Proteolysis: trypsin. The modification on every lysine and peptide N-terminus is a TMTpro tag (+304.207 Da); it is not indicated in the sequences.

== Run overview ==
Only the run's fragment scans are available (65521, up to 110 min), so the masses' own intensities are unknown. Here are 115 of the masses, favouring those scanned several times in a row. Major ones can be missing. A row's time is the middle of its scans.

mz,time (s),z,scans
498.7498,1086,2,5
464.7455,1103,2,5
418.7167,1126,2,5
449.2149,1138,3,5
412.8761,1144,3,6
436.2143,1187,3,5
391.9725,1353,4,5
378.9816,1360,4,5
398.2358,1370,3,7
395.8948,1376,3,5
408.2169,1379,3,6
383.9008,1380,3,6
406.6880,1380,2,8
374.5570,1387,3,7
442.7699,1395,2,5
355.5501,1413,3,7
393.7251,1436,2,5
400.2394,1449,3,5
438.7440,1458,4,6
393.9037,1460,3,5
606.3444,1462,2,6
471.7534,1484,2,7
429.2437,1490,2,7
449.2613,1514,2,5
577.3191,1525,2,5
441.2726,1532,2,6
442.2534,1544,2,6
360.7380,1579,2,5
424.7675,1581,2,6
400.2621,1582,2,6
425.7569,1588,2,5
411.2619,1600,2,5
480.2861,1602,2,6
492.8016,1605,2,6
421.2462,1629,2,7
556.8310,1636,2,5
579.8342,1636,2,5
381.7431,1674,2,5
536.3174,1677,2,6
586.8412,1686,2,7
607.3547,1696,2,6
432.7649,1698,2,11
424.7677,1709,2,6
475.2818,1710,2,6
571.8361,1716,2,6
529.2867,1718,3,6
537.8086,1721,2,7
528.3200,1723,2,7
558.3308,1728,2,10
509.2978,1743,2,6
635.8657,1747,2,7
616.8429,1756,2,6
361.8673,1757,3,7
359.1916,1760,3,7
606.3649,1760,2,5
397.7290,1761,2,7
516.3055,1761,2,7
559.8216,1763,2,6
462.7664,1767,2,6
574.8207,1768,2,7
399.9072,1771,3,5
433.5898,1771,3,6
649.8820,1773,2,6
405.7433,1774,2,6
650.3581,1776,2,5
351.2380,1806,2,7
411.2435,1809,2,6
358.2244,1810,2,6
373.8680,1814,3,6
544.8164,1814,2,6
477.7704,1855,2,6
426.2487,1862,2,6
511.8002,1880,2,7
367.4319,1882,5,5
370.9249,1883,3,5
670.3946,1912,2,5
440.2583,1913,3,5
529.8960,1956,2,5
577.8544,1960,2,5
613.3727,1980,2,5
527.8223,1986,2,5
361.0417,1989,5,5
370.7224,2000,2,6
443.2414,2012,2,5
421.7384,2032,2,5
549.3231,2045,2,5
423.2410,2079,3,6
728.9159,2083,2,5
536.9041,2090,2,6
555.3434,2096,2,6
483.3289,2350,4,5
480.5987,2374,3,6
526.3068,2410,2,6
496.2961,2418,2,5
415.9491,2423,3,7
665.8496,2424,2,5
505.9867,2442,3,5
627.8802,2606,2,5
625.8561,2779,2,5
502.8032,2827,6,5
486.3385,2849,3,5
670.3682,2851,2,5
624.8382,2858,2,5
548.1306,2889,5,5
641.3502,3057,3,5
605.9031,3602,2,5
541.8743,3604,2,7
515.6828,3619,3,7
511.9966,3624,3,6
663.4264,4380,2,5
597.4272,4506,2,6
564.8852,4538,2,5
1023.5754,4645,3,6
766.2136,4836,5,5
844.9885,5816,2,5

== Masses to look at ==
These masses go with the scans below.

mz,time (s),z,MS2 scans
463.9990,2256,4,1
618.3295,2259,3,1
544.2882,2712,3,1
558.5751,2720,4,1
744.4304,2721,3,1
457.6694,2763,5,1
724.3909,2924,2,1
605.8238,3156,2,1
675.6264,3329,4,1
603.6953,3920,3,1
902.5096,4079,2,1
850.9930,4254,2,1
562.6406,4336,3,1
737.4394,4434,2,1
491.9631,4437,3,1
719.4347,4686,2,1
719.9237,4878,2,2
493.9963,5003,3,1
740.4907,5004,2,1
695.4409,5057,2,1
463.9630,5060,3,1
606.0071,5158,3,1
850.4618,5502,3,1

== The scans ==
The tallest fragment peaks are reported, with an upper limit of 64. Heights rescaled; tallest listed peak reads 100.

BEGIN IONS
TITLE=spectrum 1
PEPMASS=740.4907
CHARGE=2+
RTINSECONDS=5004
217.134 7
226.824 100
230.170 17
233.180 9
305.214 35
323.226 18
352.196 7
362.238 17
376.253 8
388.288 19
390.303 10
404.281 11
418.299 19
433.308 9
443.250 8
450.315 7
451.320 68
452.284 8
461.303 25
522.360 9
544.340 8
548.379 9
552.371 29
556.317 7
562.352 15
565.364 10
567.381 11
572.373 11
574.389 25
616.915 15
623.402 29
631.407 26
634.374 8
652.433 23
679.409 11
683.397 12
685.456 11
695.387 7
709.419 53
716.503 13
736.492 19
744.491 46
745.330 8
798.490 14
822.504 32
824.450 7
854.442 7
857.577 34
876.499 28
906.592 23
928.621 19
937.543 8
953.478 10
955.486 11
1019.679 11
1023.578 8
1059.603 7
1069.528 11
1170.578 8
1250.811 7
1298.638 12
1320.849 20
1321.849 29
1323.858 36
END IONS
Assignment: GVLGLIATK
Estimated confidence: 99%
Fragment annotation: 451.320: y_1 | 552.371: y_2 | 623.402: y_3 | 736.492: y_4 | 906.592: y_6 | 1019.679: y_7 | 362.238: b_1 | 461.303: b_2 | 574.389: b_3 | 631.407: b_4 | 744.491: b_5 | 857.577: b_6 | 928.621: b_7 | 433.308: a_2 | 716.503: a_5 | 305.214: whole tag
Likely also present: GISFLVGATNTTTLNSYR, charge 3, m/z 740.40; its peaks: 562.352: b_3 | 709.419: b_4 | 822.504: b_5 | 854.442: y_7 | 955.486: y_8 | 1069.528: y_9 | 1170.578: y_10 | 1298.638: y_12

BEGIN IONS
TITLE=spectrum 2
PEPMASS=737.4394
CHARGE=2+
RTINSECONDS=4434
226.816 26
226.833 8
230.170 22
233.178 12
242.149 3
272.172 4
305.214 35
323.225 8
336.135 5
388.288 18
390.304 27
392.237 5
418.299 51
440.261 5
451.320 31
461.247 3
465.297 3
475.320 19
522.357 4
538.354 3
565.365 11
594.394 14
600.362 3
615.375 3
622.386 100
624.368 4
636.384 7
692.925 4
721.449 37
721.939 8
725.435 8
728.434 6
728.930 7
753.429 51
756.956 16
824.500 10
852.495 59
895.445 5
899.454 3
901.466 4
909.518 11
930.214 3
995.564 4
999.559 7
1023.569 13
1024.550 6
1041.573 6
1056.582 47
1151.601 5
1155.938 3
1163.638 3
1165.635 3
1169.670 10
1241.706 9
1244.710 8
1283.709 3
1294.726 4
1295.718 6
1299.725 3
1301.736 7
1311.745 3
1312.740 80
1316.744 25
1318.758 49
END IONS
Assignment: IGFMVGNK
Estimated confidence: 99%
Fragment annotation: 451.320: y_1 | 565.365: y_2 | 721.449: y_4 | 999.559: y_6 | 1056.582: y_7 | 418.299: b_1 | 475.320: b_2 | 622.386: b_3 | 753.429: b_4 | 852.495: b_5 | 909.518: b_6 | 1023.569: b_7 | 390.304: a_1 | 594.394: a_3 | 725.435: a_4 | 824.500: a_5 | 995.564: a_7 | 728.434: parent-18(2+) | 728.930: parent-17(2+) | 336.135: internal GFM | 305.214: whole tag

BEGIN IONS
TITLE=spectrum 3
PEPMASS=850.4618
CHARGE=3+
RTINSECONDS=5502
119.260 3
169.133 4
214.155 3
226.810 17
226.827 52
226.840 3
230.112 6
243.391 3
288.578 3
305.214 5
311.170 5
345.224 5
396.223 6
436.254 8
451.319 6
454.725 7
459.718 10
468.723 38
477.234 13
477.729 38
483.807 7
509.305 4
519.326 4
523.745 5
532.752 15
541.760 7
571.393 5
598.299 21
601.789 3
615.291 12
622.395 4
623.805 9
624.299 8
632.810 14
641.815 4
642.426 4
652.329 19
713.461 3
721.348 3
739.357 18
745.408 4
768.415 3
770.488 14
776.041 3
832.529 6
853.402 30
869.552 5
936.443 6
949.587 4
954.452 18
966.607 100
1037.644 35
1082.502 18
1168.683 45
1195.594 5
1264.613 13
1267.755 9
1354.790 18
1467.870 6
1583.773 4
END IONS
Assignment: MTDSNTQLSVMAPVGAALLGLR
Estimated confidence: 99%
Fragment annotation: 345.224: y_3 | 571.393: y_5 | 642.426: y_6 | 713.461: y_7 | 770.488: y_8 | 869.552: y_9 | 966.607: y_10 | 483.807: y_10(2+) | 1037.644: y_11 | 519.326: y_11(2+) | 1168.683: y_12 | 1267.755: y_13 | 1354.790: y_14 | 1467.870: y_15 | 436.254: b_1 | 652.329: b_3 | 739.357: b_4 | 853.402: b_5 | 954.452: b_6 | 1082.502: b_7 | 1195.594: b_8 | 1583.773: b_12 | 949.587: y_10-17 | 721.348: b_4-18 | 936.443: b_6-18 | 1264.613: b_9-18 | 509.305: a_2 | 230.112: internal TQ | 396.223: internal PVGAA | 305.214: whole tag

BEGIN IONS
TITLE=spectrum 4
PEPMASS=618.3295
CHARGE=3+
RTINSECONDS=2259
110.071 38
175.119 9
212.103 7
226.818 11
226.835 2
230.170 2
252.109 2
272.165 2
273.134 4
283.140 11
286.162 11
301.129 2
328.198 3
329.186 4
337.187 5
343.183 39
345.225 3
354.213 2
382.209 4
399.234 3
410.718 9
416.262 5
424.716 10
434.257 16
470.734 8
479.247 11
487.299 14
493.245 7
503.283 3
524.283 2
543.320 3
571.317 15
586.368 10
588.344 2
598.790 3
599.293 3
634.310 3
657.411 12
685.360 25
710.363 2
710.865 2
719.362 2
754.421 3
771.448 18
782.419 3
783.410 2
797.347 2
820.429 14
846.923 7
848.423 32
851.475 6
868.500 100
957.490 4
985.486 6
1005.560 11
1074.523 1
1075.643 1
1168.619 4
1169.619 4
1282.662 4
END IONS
Assignment: EHNYHPNAVAAGLR
Estimated confidence: 99%
Fragment annotation: 175.119: y_1 | 345.225: y_3 | 416.262: y_4 | 487.299: y_5 | 586.368: y_6 | 657.411: y_7 | 771.448: y_8 | 868.500: y_9 | 1005.560: y_10 | 503.283: y_10(2+) | 1168.619: y_11 | 1282.662: y_12 | 710.363: y_13(2+) | 434.257: b_1 | 571.317: b_2 | 286.162: b_2(2+) | 685.360: b_3 | 343.183: b_3(2+) | 848.423: b_4 | 424.716: b_4(2+) | 985.486: b_5 | 493.245: b_5(2+) | 598.790: b_7(2+) | 634.310: b_8(2+) | 719.362: b_10(2+) | 328.198: y_3-17 | 399.234: y_4-17 | 754.421: y_8-17 | 851.475: y_9-17 | 543.320: a_2 | 820.429: a_4 | 957.490: a_5 | 212.103: internal PN | 252.109: internal HN | 273.134: internal YH-28 | 283.140: internal PNA | 301.129: internal YH | 382.209: internal PNAV | 524.283: internal PNAVAA | 110.071: imm. H | 599.293: b_7(2+)+i | 710.865: y_13(2+)+i | 1169.619: y_11+i

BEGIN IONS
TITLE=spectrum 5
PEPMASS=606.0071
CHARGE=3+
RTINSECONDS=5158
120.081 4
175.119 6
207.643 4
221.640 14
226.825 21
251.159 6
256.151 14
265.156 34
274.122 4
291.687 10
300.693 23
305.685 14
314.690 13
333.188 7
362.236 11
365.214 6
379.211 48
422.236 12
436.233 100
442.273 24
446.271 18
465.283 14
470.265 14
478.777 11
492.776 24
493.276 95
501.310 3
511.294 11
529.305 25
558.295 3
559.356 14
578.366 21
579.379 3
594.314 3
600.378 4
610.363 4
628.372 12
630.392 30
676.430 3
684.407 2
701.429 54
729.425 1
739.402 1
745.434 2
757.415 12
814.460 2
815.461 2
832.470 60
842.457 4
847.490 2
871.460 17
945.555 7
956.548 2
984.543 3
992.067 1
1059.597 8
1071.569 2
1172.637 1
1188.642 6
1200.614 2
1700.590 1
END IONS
Assignment: HSVENIMAAILASR
Estimated confidence: 50%
Could also be: HSVENLMAAILASR (50%)
Fragment annotation, taking the likeliest candidate: 175.119: y_1 | 333.188: y_3 | 446.271: y_4 | 559.356: y_5 | 630.392: y_6 | 701.429: y_7 | 832.470: y_8 | 945.555: y_9 | 1059.597: y_10 | 1188.642: y_11 | 442.273: b_1 | 221.640: b_1(2+) | 529.305: b_2 | 265.156: b_2(2+) | 628.372: b_3 | 314.690: b_3(2+) | 757.415: b_4 | 379.211: b_4(2+) | 871.460: b_5 | 436.233: b_5(2+) | 984.543: b_6 | 492.776: b_6(2+) | 558.295: b_7(2+) | 684.407: y_7-17 | 814.460: y_8-18 | 511.294: b_2-18 | 256.151: b_2-18(2+) | 610.363: b_3-18 | 305.685: b_3-18(2+) | 739.402: b_4-18 | 501.310: a_2 | 600.378: a_3 | 729.425: a_4 | 956.548: a_6 | 274.122: internal MAA

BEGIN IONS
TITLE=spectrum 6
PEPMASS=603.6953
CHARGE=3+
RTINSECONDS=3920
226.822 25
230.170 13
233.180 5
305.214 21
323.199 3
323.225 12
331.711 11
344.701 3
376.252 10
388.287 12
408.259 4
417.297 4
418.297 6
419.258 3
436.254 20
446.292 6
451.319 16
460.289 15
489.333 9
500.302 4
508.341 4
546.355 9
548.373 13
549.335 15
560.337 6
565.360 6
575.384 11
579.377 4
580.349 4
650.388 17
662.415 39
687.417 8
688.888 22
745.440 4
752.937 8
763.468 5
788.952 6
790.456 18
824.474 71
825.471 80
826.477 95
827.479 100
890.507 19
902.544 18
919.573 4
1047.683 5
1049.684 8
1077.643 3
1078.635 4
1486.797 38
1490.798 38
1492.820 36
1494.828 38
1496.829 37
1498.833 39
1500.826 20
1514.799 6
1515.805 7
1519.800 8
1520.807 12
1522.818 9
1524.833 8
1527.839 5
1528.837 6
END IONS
Assignment: MITLRPMPNK
Estimated confidence: 99%
Fragment annotation: 451.319: y_1 | 565.360: y_2 | 662.415: y_3 | 331.711: y_3(2+) | 890.507: y_5 | 580.349: y_7(2+) | 687.417: y_9(2+) | 436.254: b_1 | 549.335: b_2 | 650.388: b_3 | 763.468: b_4 | 919.573: b_5 | 460.289: b_5(2+) | 323.199: y_3-17(2+) | 902.544: b_5-17 | 500.302: b_6-17(2+) | 408.259: a_1 | 305.214: whole tag

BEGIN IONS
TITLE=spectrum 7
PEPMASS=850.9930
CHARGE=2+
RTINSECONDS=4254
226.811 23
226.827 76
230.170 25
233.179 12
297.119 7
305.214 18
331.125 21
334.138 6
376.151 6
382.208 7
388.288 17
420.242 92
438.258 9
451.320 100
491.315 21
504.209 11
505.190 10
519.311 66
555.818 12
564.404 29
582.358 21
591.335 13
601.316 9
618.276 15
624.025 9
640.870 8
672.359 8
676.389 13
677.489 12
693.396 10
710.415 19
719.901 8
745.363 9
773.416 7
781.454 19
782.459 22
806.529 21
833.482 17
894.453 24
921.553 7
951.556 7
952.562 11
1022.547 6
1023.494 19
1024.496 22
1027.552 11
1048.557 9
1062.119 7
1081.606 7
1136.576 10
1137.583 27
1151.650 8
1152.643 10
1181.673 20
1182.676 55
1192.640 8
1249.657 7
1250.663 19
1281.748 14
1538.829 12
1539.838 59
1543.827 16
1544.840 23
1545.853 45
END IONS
Assignment: DVPYDEIIK with an M+1 precursor
Estimated confidence: 99%
Fragment annotation: 451.320: y_1 | 564.404: y_2 | 677.489: y_3 | 806.529: y_4 | 921.553: y_5 | 1181.673: y_7 | 591.335: y_7(2+) | 640.870: y_8(2+) | 420.242: b_1 | 519.311: b_2 | 894.453: b_5 | 1023.494: b_6 | 1136.576: b_7 | 1249.657: b_8 | 491.315: a_2 | 376.151: internal PYD | 505.190: internal PYDE | 618.276: internal PYDEI | 305.214: whole tag | 1024.496: b_6+i | 1137.583: b_7+i | 1182.676: y_7+i | 1250.663: b_8+i

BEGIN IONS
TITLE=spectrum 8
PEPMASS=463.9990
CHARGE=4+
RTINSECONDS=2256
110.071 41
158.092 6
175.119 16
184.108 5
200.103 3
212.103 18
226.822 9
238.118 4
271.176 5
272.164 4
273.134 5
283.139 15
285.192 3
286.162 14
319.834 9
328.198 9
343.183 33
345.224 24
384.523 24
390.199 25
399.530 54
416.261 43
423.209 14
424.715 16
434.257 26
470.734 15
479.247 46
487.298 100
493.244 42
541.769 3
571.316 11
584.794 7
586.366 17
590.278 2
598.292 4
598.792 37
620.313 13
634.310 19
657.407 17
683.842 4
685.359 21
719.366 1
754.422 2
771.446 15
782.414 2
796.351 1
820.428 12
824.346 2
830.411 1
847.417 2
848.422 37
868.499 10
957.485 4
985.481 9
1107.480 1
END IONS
Same neutral mass as scan 4, in a different charge state and at about the same time. Shared peaks include scan 4's y_1, y_3, y_4, y_5, y_6, y_7, y_8 and y_9.
Assignment: EHNYHPNAVAAGLR
Estimated confidence: 99%
Fragment annotation: 175.119: y_1 | 345.224: y_3 | 416.261: y_4 | 487.298: y_5 | 586.366: y_6 | 657.407: y_7 | 771.446: y_8 | 868.499: y_9 | 434.257: b_1 | 571.316: b_2 | 286.162: b_2(2+) | 685.359: b_3 | 343.183: b_3(2+) | 848.422: b_4 | 424.715: b_4(2+) | 985.481: b_5 | 493.244: b_5(2+) | 541.769: b_6(2+) | 598.792: b_7(2+) | 399.530: b_7(3+) | 634.310: b_8(2+) | 423.209: b_8(3+) | 683.842: b_9(2+) | 719.366: b_10(2+) | 158.092: y_1-17 | 271.176: y_2-17 | 328.198: y_3-17 | 754.422: y_8-17 | 830.411: b_4-18 | 590.278: b_7-17(2+) | 820.428: a_4 | 957.485: a_5 | 184.108: internal PN-28 | 200.103: internal AAG | 212.103: internal PN | 283.139: internal PNA | 110.071: imm. H

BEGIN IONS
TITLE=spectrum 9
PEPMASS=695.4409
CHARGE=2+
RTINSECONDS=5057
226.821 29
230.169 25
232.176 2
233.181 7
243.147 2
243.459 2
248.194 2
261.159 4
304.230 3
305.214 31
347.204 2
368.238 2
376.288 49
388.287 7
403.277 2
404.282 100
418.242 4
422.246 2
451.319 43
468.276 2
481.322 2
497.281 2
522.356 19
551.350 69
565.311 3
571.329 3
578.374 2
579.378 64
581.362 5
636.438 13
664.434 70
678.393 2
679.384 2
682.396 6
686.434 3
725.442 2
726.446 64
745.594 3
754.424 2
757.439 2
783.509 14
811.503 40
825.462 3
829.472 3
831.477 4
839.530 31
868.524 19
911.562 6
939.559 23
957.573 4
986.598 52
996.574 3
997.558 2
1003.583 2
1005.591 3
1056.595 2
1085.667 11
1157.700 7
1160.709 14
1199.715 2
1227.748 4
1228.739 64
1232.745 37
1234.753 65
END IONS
Assignment: VFLFGAK
Estimated confidence: 99%
Fragment annotation: 451.319: y_1 | 522.356: y_2 | 579.378: y_3 | 726.446: y_4 | 839.530: y_5 | 986.598: y_6 | 404.282: b_1 | 551.350: b_2 | 664.434: b_3 | 811.503: b_4 | 868.524: b_5 | 939.559: b_6 | 376.288: a_1 | 636.438: a_3 | 783.509: a_4 | 911.562: a_6 | 686.434: parent-18(2+) | 261.159: internal FL | 305.214: whole tag

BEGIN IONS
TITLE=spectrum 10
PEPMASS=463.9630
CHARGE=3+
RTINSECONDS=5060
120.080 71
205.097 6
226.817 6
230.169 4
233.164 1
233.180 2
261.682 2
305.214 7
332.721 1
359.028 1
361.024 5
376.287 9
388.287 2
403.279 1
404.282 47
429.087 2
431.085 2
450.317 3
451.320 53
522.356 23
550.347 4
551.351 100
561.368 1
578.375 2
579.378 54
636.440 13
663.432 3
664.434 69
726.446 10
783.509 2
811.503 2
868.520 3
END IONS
Same neutral mass as scan 9, at another charge and at about the same time. The peaks in common include scan 9's b_2, b_3, b_4, b_5, y_1, y_2, y_3 and y_4.
Assignment: VFLFGAK
Estimated confidence: 99%
Fragment annotation: 451.320: y_1 | 522.356: y_2 | 261.682: y_2(2+) | 579.378: y_3 | 726.446: y_4 | 404.282: b_1 | 551.351: b_2 | 664.434: b_3 | 811.503: b_4 | 868.520: b_5 | 561.368: y_3-18 | 376.287: a_1 | 636.440: a_3 | 783.509: a_4 | 205.097: internal FG | 120.080: imm. F | 305.214: whole tag

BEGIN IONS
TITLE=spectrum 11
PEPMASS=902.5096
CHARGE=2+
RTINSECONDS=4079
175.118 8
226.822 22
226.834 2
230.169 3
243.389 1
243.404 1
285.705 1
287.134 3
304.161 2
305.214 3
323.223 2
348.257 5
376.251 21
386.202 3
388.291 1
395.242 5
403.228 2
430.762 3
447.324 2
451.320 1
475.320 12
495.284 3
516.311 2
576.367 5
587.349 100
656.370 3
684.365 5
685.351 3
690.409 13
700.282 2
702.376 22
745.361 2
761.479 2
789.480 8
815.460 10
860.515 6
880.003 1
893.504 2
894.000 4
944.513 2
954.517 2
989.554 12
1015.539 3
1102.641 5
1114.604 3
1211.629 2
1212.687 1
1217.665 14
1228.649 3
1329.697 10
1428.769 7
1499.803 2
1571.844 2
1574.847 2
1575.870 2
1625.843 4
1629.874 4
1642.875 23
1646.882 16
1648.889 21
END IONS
Assignment: AVTNVAELN[Deamidated]ALVER
Estimated confidence: 99%
Fragment annotation: 175.118: y_1 | 304.161: y_2 | 403.228: y_3 | 516.311: y_4 | 587.349: y_5 | 702.376: y_6 | 815.460: y_7 | 1015.539: y_9 | 1114.604: y_10 | 1228.649: y_11 | 1329.697: y_12 | 1428.769: y_13 | 376.251: b_1 | 475.320: b_2 | 576.367: b_3 | 690.409: b_4 | 789.480: b_5 | 860.515: b_6 | 989.554: b_7 | 1102.641: b_8 | 1217.665: b_9 | 287.134: y_2-17 | 386.202: y_3-17 | 684.365: y_6-18 | 685.351: y_6-17 | 1211.629: y_11-17 | 348.257: a_1 | 447.324: a_2 | 761.479: a_5 | 893.504: parent-18(2+) | 894.000: parent-17(2+) | 305.214: whole tag

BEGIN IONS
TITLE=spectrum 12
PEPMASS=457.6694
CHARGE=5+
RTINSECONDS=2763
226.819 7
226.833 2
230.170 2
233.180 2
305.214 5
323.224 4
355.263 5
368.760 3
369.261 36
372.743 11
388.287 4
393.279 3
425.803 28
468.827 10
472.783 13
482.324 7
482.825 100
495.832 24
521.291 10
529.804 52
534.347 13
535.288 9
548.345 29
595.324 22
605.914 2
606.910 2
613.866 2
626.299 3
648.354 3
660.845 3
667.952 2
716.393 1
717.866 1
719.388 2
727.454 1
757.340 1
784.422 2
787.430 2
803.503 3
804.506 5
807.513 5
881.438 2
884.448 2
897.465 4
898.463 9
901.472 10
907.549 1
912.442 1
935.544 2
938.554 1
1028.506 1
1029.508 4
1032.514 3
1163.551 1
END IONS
Assignment: KLNMMNAEHRK
Estimated confidence: 99%
Fragment annotation: 372.743: y_3(2+) | 472.783: y_5(2+) | 529.804: y_6(2+) | 595.324: y_7(2+) | 660.845: y_8(2+) | 717.866: y_9(2+) | 369.261: b_1(2+) | 425.803: b_2(2+) | 482.825: b_3(2+) | 548.345: b_4(2+) | 613.866: b_5(2+) | 727.454: y_3-17 | 521.291: y_6-17(2+) | 305.214: whole tag

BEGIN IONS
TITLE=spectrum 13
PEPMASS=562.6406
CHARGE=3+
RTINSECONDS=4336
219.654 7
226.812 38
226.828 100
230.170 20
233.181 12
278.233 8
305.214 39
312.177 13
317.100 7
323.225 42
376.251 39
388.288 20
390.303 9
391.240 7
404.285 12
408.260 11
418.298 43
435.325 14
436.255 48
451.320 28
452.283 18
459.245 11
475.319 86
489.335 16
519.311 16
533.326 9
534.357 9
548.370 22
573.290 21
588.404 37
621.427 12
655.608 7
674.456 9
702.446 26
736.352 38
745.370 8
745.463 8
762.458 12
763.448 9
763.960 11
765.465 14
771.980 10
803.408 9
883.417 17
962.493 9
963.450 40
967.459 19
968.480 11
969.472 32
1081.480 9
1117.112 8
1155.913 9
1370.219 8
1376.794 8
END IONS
Assignment: AVLNTFYNFHR
Estimated confidence: 99%
Fragment annotation: 312.177: y_2 | 459.245: y_3 | 573.290: y_4 | 736.352: y_5 | 883.417: y_6 | 376.251: b_1 | 475.319: b_2 | 588.404: b_3 | 702.446: b_4 | 1081.480: y_8-17 | 674.456: a_4 | 305.214: whole tag

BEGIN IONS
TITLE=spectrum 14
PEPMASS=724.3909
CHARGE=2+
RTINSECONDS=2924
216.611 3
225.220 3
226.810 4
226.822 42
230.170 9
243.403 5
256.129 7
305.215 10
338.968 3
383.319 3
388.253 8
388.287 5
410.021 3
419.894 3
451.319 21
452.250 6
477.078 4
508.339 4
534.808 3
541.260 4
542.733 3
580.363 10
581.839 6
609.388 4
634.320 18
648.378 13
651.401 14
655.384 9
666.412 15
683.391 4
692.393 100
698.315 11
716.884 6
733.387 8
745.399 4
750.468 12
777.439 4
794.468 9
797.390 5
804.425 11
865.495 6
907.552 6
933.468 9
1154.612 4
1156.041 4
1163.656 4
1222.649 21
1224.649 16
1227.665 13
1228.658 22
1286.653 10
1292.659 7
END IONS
Assignment: M[Oxidation]MDVAEK
Estimated confidence: 98%
Fragment annotation: 451.319: y_1 | 580.363: y_2 | 651.401: y_3 | 750.468: y_4 | 865.495: y_5 | 452.250: b_1 | 698.315: b_3 | 797.390: b_4 | 634.320: b_3-64 | 733.387: b_4-64 | 804.425: b_5-64 | 933.468: b_6-64 | 692.393: parent-64(2+) | 305.215: whole tag

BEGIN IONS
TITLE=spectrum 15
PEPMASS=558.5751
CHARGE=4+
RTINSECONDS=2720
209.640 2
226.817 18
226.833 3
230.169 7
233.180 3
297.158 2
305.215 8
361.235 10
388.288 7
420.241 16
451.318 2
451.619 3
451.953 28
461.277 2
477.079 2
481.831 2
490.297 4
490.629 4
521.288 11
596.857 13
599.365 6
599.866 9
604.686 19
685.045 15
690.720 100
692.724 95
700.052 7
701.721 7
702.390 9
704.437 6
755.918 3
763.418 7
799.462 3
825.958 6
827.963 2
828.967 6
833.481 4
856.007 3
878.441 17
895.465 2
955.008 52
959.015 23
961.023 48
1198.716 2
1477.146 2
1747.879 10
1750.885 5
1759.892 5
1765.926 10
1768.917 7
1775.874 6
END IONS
Assignment: DTLEDKAENKR
Estimated confidence: 99%
Fragment annotation: 361.235: y_3(2+) | 461.277: y_5(2+) | 451.953: y_6(3+) | 490.297: y_7(3+) | 799.462: y_8(2+) | 856.007: y_9(2+) | 604.686: y_10(3+) | 420.241: b_1 | 521.288: b_2 | 763.418: b_4 | 878.441: b_5 | 755.918: b_8(2+) | 704.437: y_3-17 | 833.481: y_4-17 | 305.215: whole tag | 490.629: y_7(3+)+i

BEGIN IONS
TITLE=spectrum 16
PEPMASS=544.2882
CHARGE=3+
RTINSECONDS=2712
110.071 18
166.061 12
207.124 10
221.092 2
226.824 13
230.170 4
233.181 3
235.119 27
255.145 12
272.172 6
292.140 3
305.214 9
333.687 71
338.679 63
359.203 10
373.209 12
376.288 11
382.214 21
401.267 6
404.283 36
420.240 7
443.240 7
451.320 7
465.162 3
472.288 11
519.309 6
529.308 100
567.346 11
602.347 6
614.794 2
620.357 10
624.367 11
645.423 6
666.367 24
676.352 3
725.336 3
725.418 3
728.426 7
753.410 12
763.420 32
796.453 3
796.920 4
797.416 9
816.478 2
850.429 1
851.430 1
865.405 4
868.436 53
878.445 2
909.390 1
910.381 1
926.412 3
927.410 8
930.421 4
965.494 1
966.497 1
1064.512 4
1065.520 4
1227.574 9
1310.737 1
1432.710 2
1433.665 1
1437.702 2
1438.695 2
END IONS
Assignment: VYGEDPHGLSPR
Estimated confidence: 99%
Fragment annotation: 272.172: y_2 | 359.203: y_3 | 472.288: y_4 | 529.308: y_5 | 666.367: y_6 | 333.687: y_6(2+) | 763.420: y_7 | 382.214: y_7(2+) | 878.445: y_8 | 1064.512: y_10 | 1227.574: y_11 | 404.283: b_1 | 567.346: b_2 | 624.367: b_3 | 753.410: b_4 | 868.436: b_5 | 965.494: b_6 | 255.145: y_2-17 | 373.209: y_7-18(2+) | 850.429: b_5-18 | 376.288: a_1 | 725.418: a_4 | 207.124: internal PH-28 | 221.092: internal YG | 235.119: internal PH | 292.140: internal PHG | 465.162: internal YGED | 110.071: imm. H | 305.214: whole tag | 851.430: b_5-18+i | 966.497: b_6+i | 1065.520: y_10+i

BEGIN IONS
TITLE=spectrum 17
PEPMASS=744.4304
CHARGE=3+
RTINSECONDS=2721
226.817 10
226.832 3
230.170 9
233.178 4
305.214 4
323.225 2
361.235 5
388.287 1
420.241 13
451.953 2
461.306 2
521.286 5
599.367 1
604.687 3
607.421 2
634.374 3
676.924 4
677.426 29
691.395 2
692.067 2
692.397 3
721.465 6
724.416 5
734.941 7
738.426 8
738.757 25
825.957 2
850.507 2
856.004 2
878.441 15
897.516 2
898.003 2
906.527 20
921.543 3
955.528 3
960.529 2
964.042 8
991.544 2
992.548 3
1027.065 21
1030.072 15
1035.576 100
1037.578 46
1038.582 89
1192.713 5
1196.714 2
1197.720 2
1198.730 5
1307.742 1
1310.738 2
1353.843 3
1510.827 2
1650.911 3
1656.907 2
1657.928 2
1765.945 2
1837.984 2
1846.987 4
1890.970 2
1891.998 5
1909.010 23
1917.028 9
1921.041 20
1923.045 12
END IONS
Same neutral mass as scan 15, in a different charge state and at about the same time. Recurring here: that scan's b_1, b_2, b_5, y_3(2+), y_9(2+) and y_10(3+).
Assignment: DTLEDKAENKR
Estimated confidence: 99%
Fragment annotation: 607.421: y_2 | 721.465: y_3 | 361.235: y_3(2+) | 850.507: y_4 | 921.543: y_5 | 1353.843: y_6 | 677.426: y_6(2+) | 734.941: y_7(2+) | 856.004: y_9(2+) | 906.527: y_10(2+) | 604.687: y_10(3+) | 420.241: b_1 | 521.286: b_2 | 634.374: b_3 | 878.441: b_5 | 1310.738: b_6 | 691.395: b_7(2+) | 1510.827: b_8 | 897.516: y_10-18(2+) | 898.003: y_10-17(2+) | 738.426: parent-18(3+) | 738.757: parent-17(3+) | 305.214: whole tag

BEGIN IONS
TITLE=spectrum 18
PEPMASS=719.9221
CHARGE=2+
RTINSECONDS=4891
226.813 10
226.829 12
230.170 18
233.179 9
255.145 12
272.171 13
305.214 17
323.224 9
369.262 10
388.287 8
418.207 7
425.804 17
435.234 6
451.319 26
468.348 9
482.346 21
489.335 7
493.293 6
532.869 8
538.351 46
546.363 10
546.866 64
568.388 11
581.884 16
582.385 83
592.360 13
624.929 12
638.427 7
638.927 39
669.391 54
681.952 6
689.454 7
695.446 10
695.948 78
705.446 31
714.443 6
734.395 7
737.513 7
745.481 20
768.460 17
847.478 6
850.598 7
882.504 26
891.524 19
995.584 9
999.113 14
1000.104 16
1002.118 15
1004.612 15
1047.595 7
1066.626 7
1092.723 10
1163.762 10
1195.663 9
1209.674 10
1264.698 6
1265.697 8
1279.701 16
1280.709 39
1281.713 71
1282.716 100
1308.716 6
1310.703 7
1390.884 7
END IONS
Assignment: STVLWLYPR
Estimated confidence: 90%
Fragment annotation: 272.171: y_2 | 435.234: y_3 | 734.395: y_5 | 847.478: y_6 | 1047.595: y_8 | 493.293: b_2 | 592.360: b_3 | 705.446: b_4 | 891.524: b_5 | 1004.612: b_6 | 255.145: y_2-17 | 418.207: y_3-17 | 305.214: whole tag
Likely also present: KLIEAINVMSK, charge 3, m/z 720.12; its peaks: 451.319: y_1 | 538.351: y_2 | 669.391: y_3 | 768.460: y_4 | 850.598: b_2 | 882.504: y_5 | 995.584: y_6 | 1066.626: y_7 | 1092.723: b_4 | 1163.762: b_5 | 1195.663: y_8 | 1390.884: b_7

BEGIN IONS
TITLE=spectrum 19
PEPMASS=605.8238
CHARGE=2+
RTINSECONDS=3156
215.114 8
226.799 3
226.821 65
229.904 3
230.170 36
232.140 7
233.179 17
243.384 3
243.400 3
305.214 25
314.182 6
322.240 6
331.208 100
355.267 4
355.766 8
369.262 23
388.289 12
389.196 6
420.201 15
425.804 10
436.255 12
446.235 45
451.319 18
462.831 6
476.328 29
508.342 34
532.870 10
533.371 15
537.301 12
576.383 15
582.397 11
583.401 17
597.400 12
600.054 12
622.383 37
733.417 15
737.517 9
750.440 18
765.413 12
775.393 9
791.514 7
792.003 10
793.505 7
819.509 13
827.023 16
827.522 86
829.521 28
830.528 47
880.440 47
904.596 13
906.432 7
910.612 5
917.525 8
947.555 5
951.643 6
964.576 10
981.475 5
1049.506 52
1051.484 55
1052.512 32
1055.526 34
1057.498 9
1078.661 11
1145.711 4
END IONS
Assignment: MTIDDVGR
Estimated confidence: 95%
Fragment annotation: 232.140: y_2 | 331.208: y_3 | 446.235: y_4 | 775.393: y_7 | 436.255: b_1 | 537.301: b_2 | 765.413: b_4 | 880.440: b_5 | 215.114: y_2-17 | 314.182: y_3-17 | 305.214: whole tag
Likely also present: KITLQNGK, charge 3, m/z 605.39; its peaks: 451.319: y_1 | 508.342: y_2 | 622.383: y_3 | 750.440: y_4 | 951.643: b_3 | 964.576: y_6

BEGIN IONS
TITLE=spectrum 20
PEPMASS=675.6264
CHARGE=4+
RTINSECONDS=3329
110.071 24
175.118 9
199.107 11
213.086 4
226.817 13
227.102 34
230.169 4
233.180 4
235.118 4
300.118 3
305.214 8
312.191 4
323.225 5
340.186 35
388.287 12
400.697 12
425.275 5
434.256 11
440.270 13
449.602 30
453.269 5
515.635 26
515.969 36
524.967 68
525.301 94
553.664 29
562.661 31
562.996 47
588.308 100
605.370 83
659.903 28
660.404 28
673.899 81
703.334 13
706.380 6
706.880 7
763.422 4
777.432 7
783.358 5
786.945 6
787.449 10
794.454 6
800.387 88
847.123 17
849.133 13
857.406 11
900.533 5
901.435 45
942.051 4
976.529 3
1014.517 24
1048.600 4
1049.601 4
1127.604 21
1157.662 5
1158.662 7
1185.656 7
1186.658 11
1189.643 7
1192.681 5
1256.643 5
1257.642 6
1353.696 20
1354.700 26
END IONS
Assignment: ELETKHPELITPDSPTQR
Estimated confidence: 99%
Fragment annotation: 175.118: y_1 | 588.308: y_5 | 703.334: y_6 | 800.387: y_7 | 400.697: y_7(2+) | 901.435: y_8 | 1014.517: y_9 | 1127.604: y_10 | 1256.643: y_11 | 1353.696: y_12 | 434.256: b_1 | 777.432: b_4 | 605.370: b_5(2+) | 673.899: b_6(2+) | 449.602: b_6(3+) | 786.945: b_8(2+) | 524.967: b_8(3+) | 562.661: b_9(3+) | 783.358: y_7-17 | 199.107: internal TP | 213.086: internal PD | 227.102: internal PE | 235.118: internal HP | 300.118: internal PDS | 312.191: internal ITP | 340.186: internal PEL | 425.275: internal LITP | 453.269: internal PELI | 110.071: imm. H | 305.214: whole tag | 525.301: b_8(3+)+i | 562.996: b_9(3+)+i | 787.449: b_8(2+)+i | 1257.642: y_11+i | 1354.700: y_12+i

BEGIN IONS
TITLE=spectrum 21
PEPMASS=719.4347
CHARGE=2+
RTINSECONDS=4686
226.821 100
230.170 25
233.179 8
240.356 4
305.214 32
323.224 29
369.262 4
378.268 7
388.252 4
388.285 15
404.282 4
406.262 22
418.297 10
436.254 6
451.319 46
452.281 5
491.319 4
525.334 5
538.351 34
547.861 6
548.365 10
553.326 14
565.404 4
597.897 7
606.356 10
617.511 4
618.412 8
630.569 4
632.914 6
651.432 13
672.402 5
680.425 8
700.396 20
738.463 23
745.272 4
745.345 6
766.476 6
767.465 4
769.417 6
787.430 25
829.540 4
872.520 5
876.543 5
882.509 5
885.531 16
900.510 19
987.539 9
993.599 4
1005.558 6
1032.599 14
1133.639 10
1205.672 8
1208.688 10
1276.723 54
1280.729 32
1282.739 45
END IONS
Assignment: TFFSLSK
Estimated confidence: 99%
Fragment annotation: 451.319: y_1 | 538.351: y_2 | 651.432: y_3 | 738.463: y_4 | 885.531: y_5 | 1032.599: y_6 | 406.262: b_1 | 553.326: b_2 | 700.396: b_3 | 787.430: b_4 | 900.510: b_5 | 987.539: b_6 | 769.417: b_4-18 | 882.509: b_5-18 | 378.268: a_1 | 525.334: a_2 | 672.402: a_3 | 872.520: a_5 | 305.214: whole tag

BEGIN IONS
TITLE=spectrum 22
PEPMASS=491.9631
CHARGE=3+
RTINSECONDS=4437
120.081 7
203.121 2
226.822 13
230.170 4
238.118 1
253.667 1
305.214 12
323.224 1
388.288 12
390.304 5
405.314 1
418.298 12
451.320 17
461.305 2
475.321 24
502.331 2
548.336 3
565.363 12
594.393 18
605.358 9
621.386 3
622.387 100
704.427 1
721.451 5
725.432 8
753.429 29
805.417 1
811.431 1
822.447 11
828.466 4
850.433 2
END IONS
The same neutral mass as scan 2, in a different charge state and at about the same time. Recurring here: scan 2's b_1, b_2, b_3, b_4, y_1, y_2 and y_4.
Assignment: IGFMVGNK
Estimated confidence: 99%
Fragment annotation: 451.320: y_1 | 565.363: y_2 | 721.451: y_4 | 418.298: b_1 | 475.321: b_2 | 622.387: b_3 | 753.429: b_4 | 548.336: y_2-17 | 605.358: y_3-17 | 704.427: y_4-17 | 390.304: a_1 | 594.393: a_3 | 725.432: a_4 | 120.081: imm. F | 305.214: whole tag

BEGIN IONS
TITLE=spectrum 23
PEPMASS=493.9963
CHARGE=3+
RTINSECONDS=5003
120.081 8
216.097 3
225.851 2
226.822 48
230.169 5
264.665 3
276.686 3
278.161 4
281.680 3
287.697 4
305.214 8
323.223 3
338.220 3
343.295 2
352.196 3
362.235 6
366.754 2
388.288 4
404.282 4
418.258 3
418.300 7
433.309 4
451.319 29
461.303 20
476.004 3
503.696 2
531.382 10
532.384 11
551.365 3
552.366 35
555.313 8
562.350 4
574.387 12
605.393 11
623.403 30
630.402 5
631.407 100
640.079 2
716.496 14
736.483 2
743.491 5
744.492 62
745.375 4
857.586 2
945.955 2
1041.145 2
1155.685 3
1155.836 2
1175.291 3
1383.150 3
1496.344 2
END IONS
Same neutral mass as scan 1, in a different charge state and at about the same time. Recurring here: scan 1's b_2, b_3, b_4, b_5, y_1, y_2, y_3 and y_4.
Assignment: GVLGLIATK
Estimated confidence: 99%
Fragment annotation: 451.319: y_1 | 552.366: y_2 | 276.686: y_2(2+) | 623.403: y_3 | 736.483: y_4 | 362.235: b_1 | 461.303: b_2 | 574.387: b_3 | 631.407: b_4 | 744.492: b_5 | 605.393: y_3-18 | 551.365: y_8-17(2+) | 433.309: a_2 | 716.496: a_5 | 305.214: whole tag

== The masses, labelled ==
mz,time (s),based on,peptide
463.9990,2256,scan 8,EHNYHPNAVAAGLR
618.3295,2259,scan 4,EHNYHPNAVAAGLR
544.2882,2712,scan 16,VYGEDPHGLSPR
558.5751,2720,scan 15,DTLEDKAENKR
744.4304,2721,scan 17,DTLEDKAENKR
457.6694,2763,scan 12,KLNMMNAEHRK
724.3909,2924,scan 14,M[Oxidation]MDVAEK
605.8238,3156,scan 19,MTIDDVGR
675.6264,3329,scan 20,ELETKHPELITPDSPTQR
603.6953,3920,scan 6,MITLRPMPNK
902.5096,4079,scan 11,AVTNVAELN[Deamidated]ALVER
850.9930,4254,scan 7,DVPYDEIIK with an M+1 precursor
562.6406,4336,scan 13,AVLNTFYNFHR
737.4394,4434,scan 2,IGFMVGNK
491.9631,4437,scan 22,IGFMVGNK
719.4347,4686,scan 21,TFFSLSK
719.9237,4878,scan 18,STVLWLYPR
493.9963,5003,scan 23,GVLGLIATK
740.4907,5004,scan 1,GVLGLIATK
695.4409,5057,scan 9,VFLFGAK
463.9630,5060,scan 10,VFLFGAK
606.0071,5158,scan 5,HSVENIMAAILASR (I or L uncertain)
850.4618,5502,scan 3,MTDSNTQLSVMAPVGAALLGLR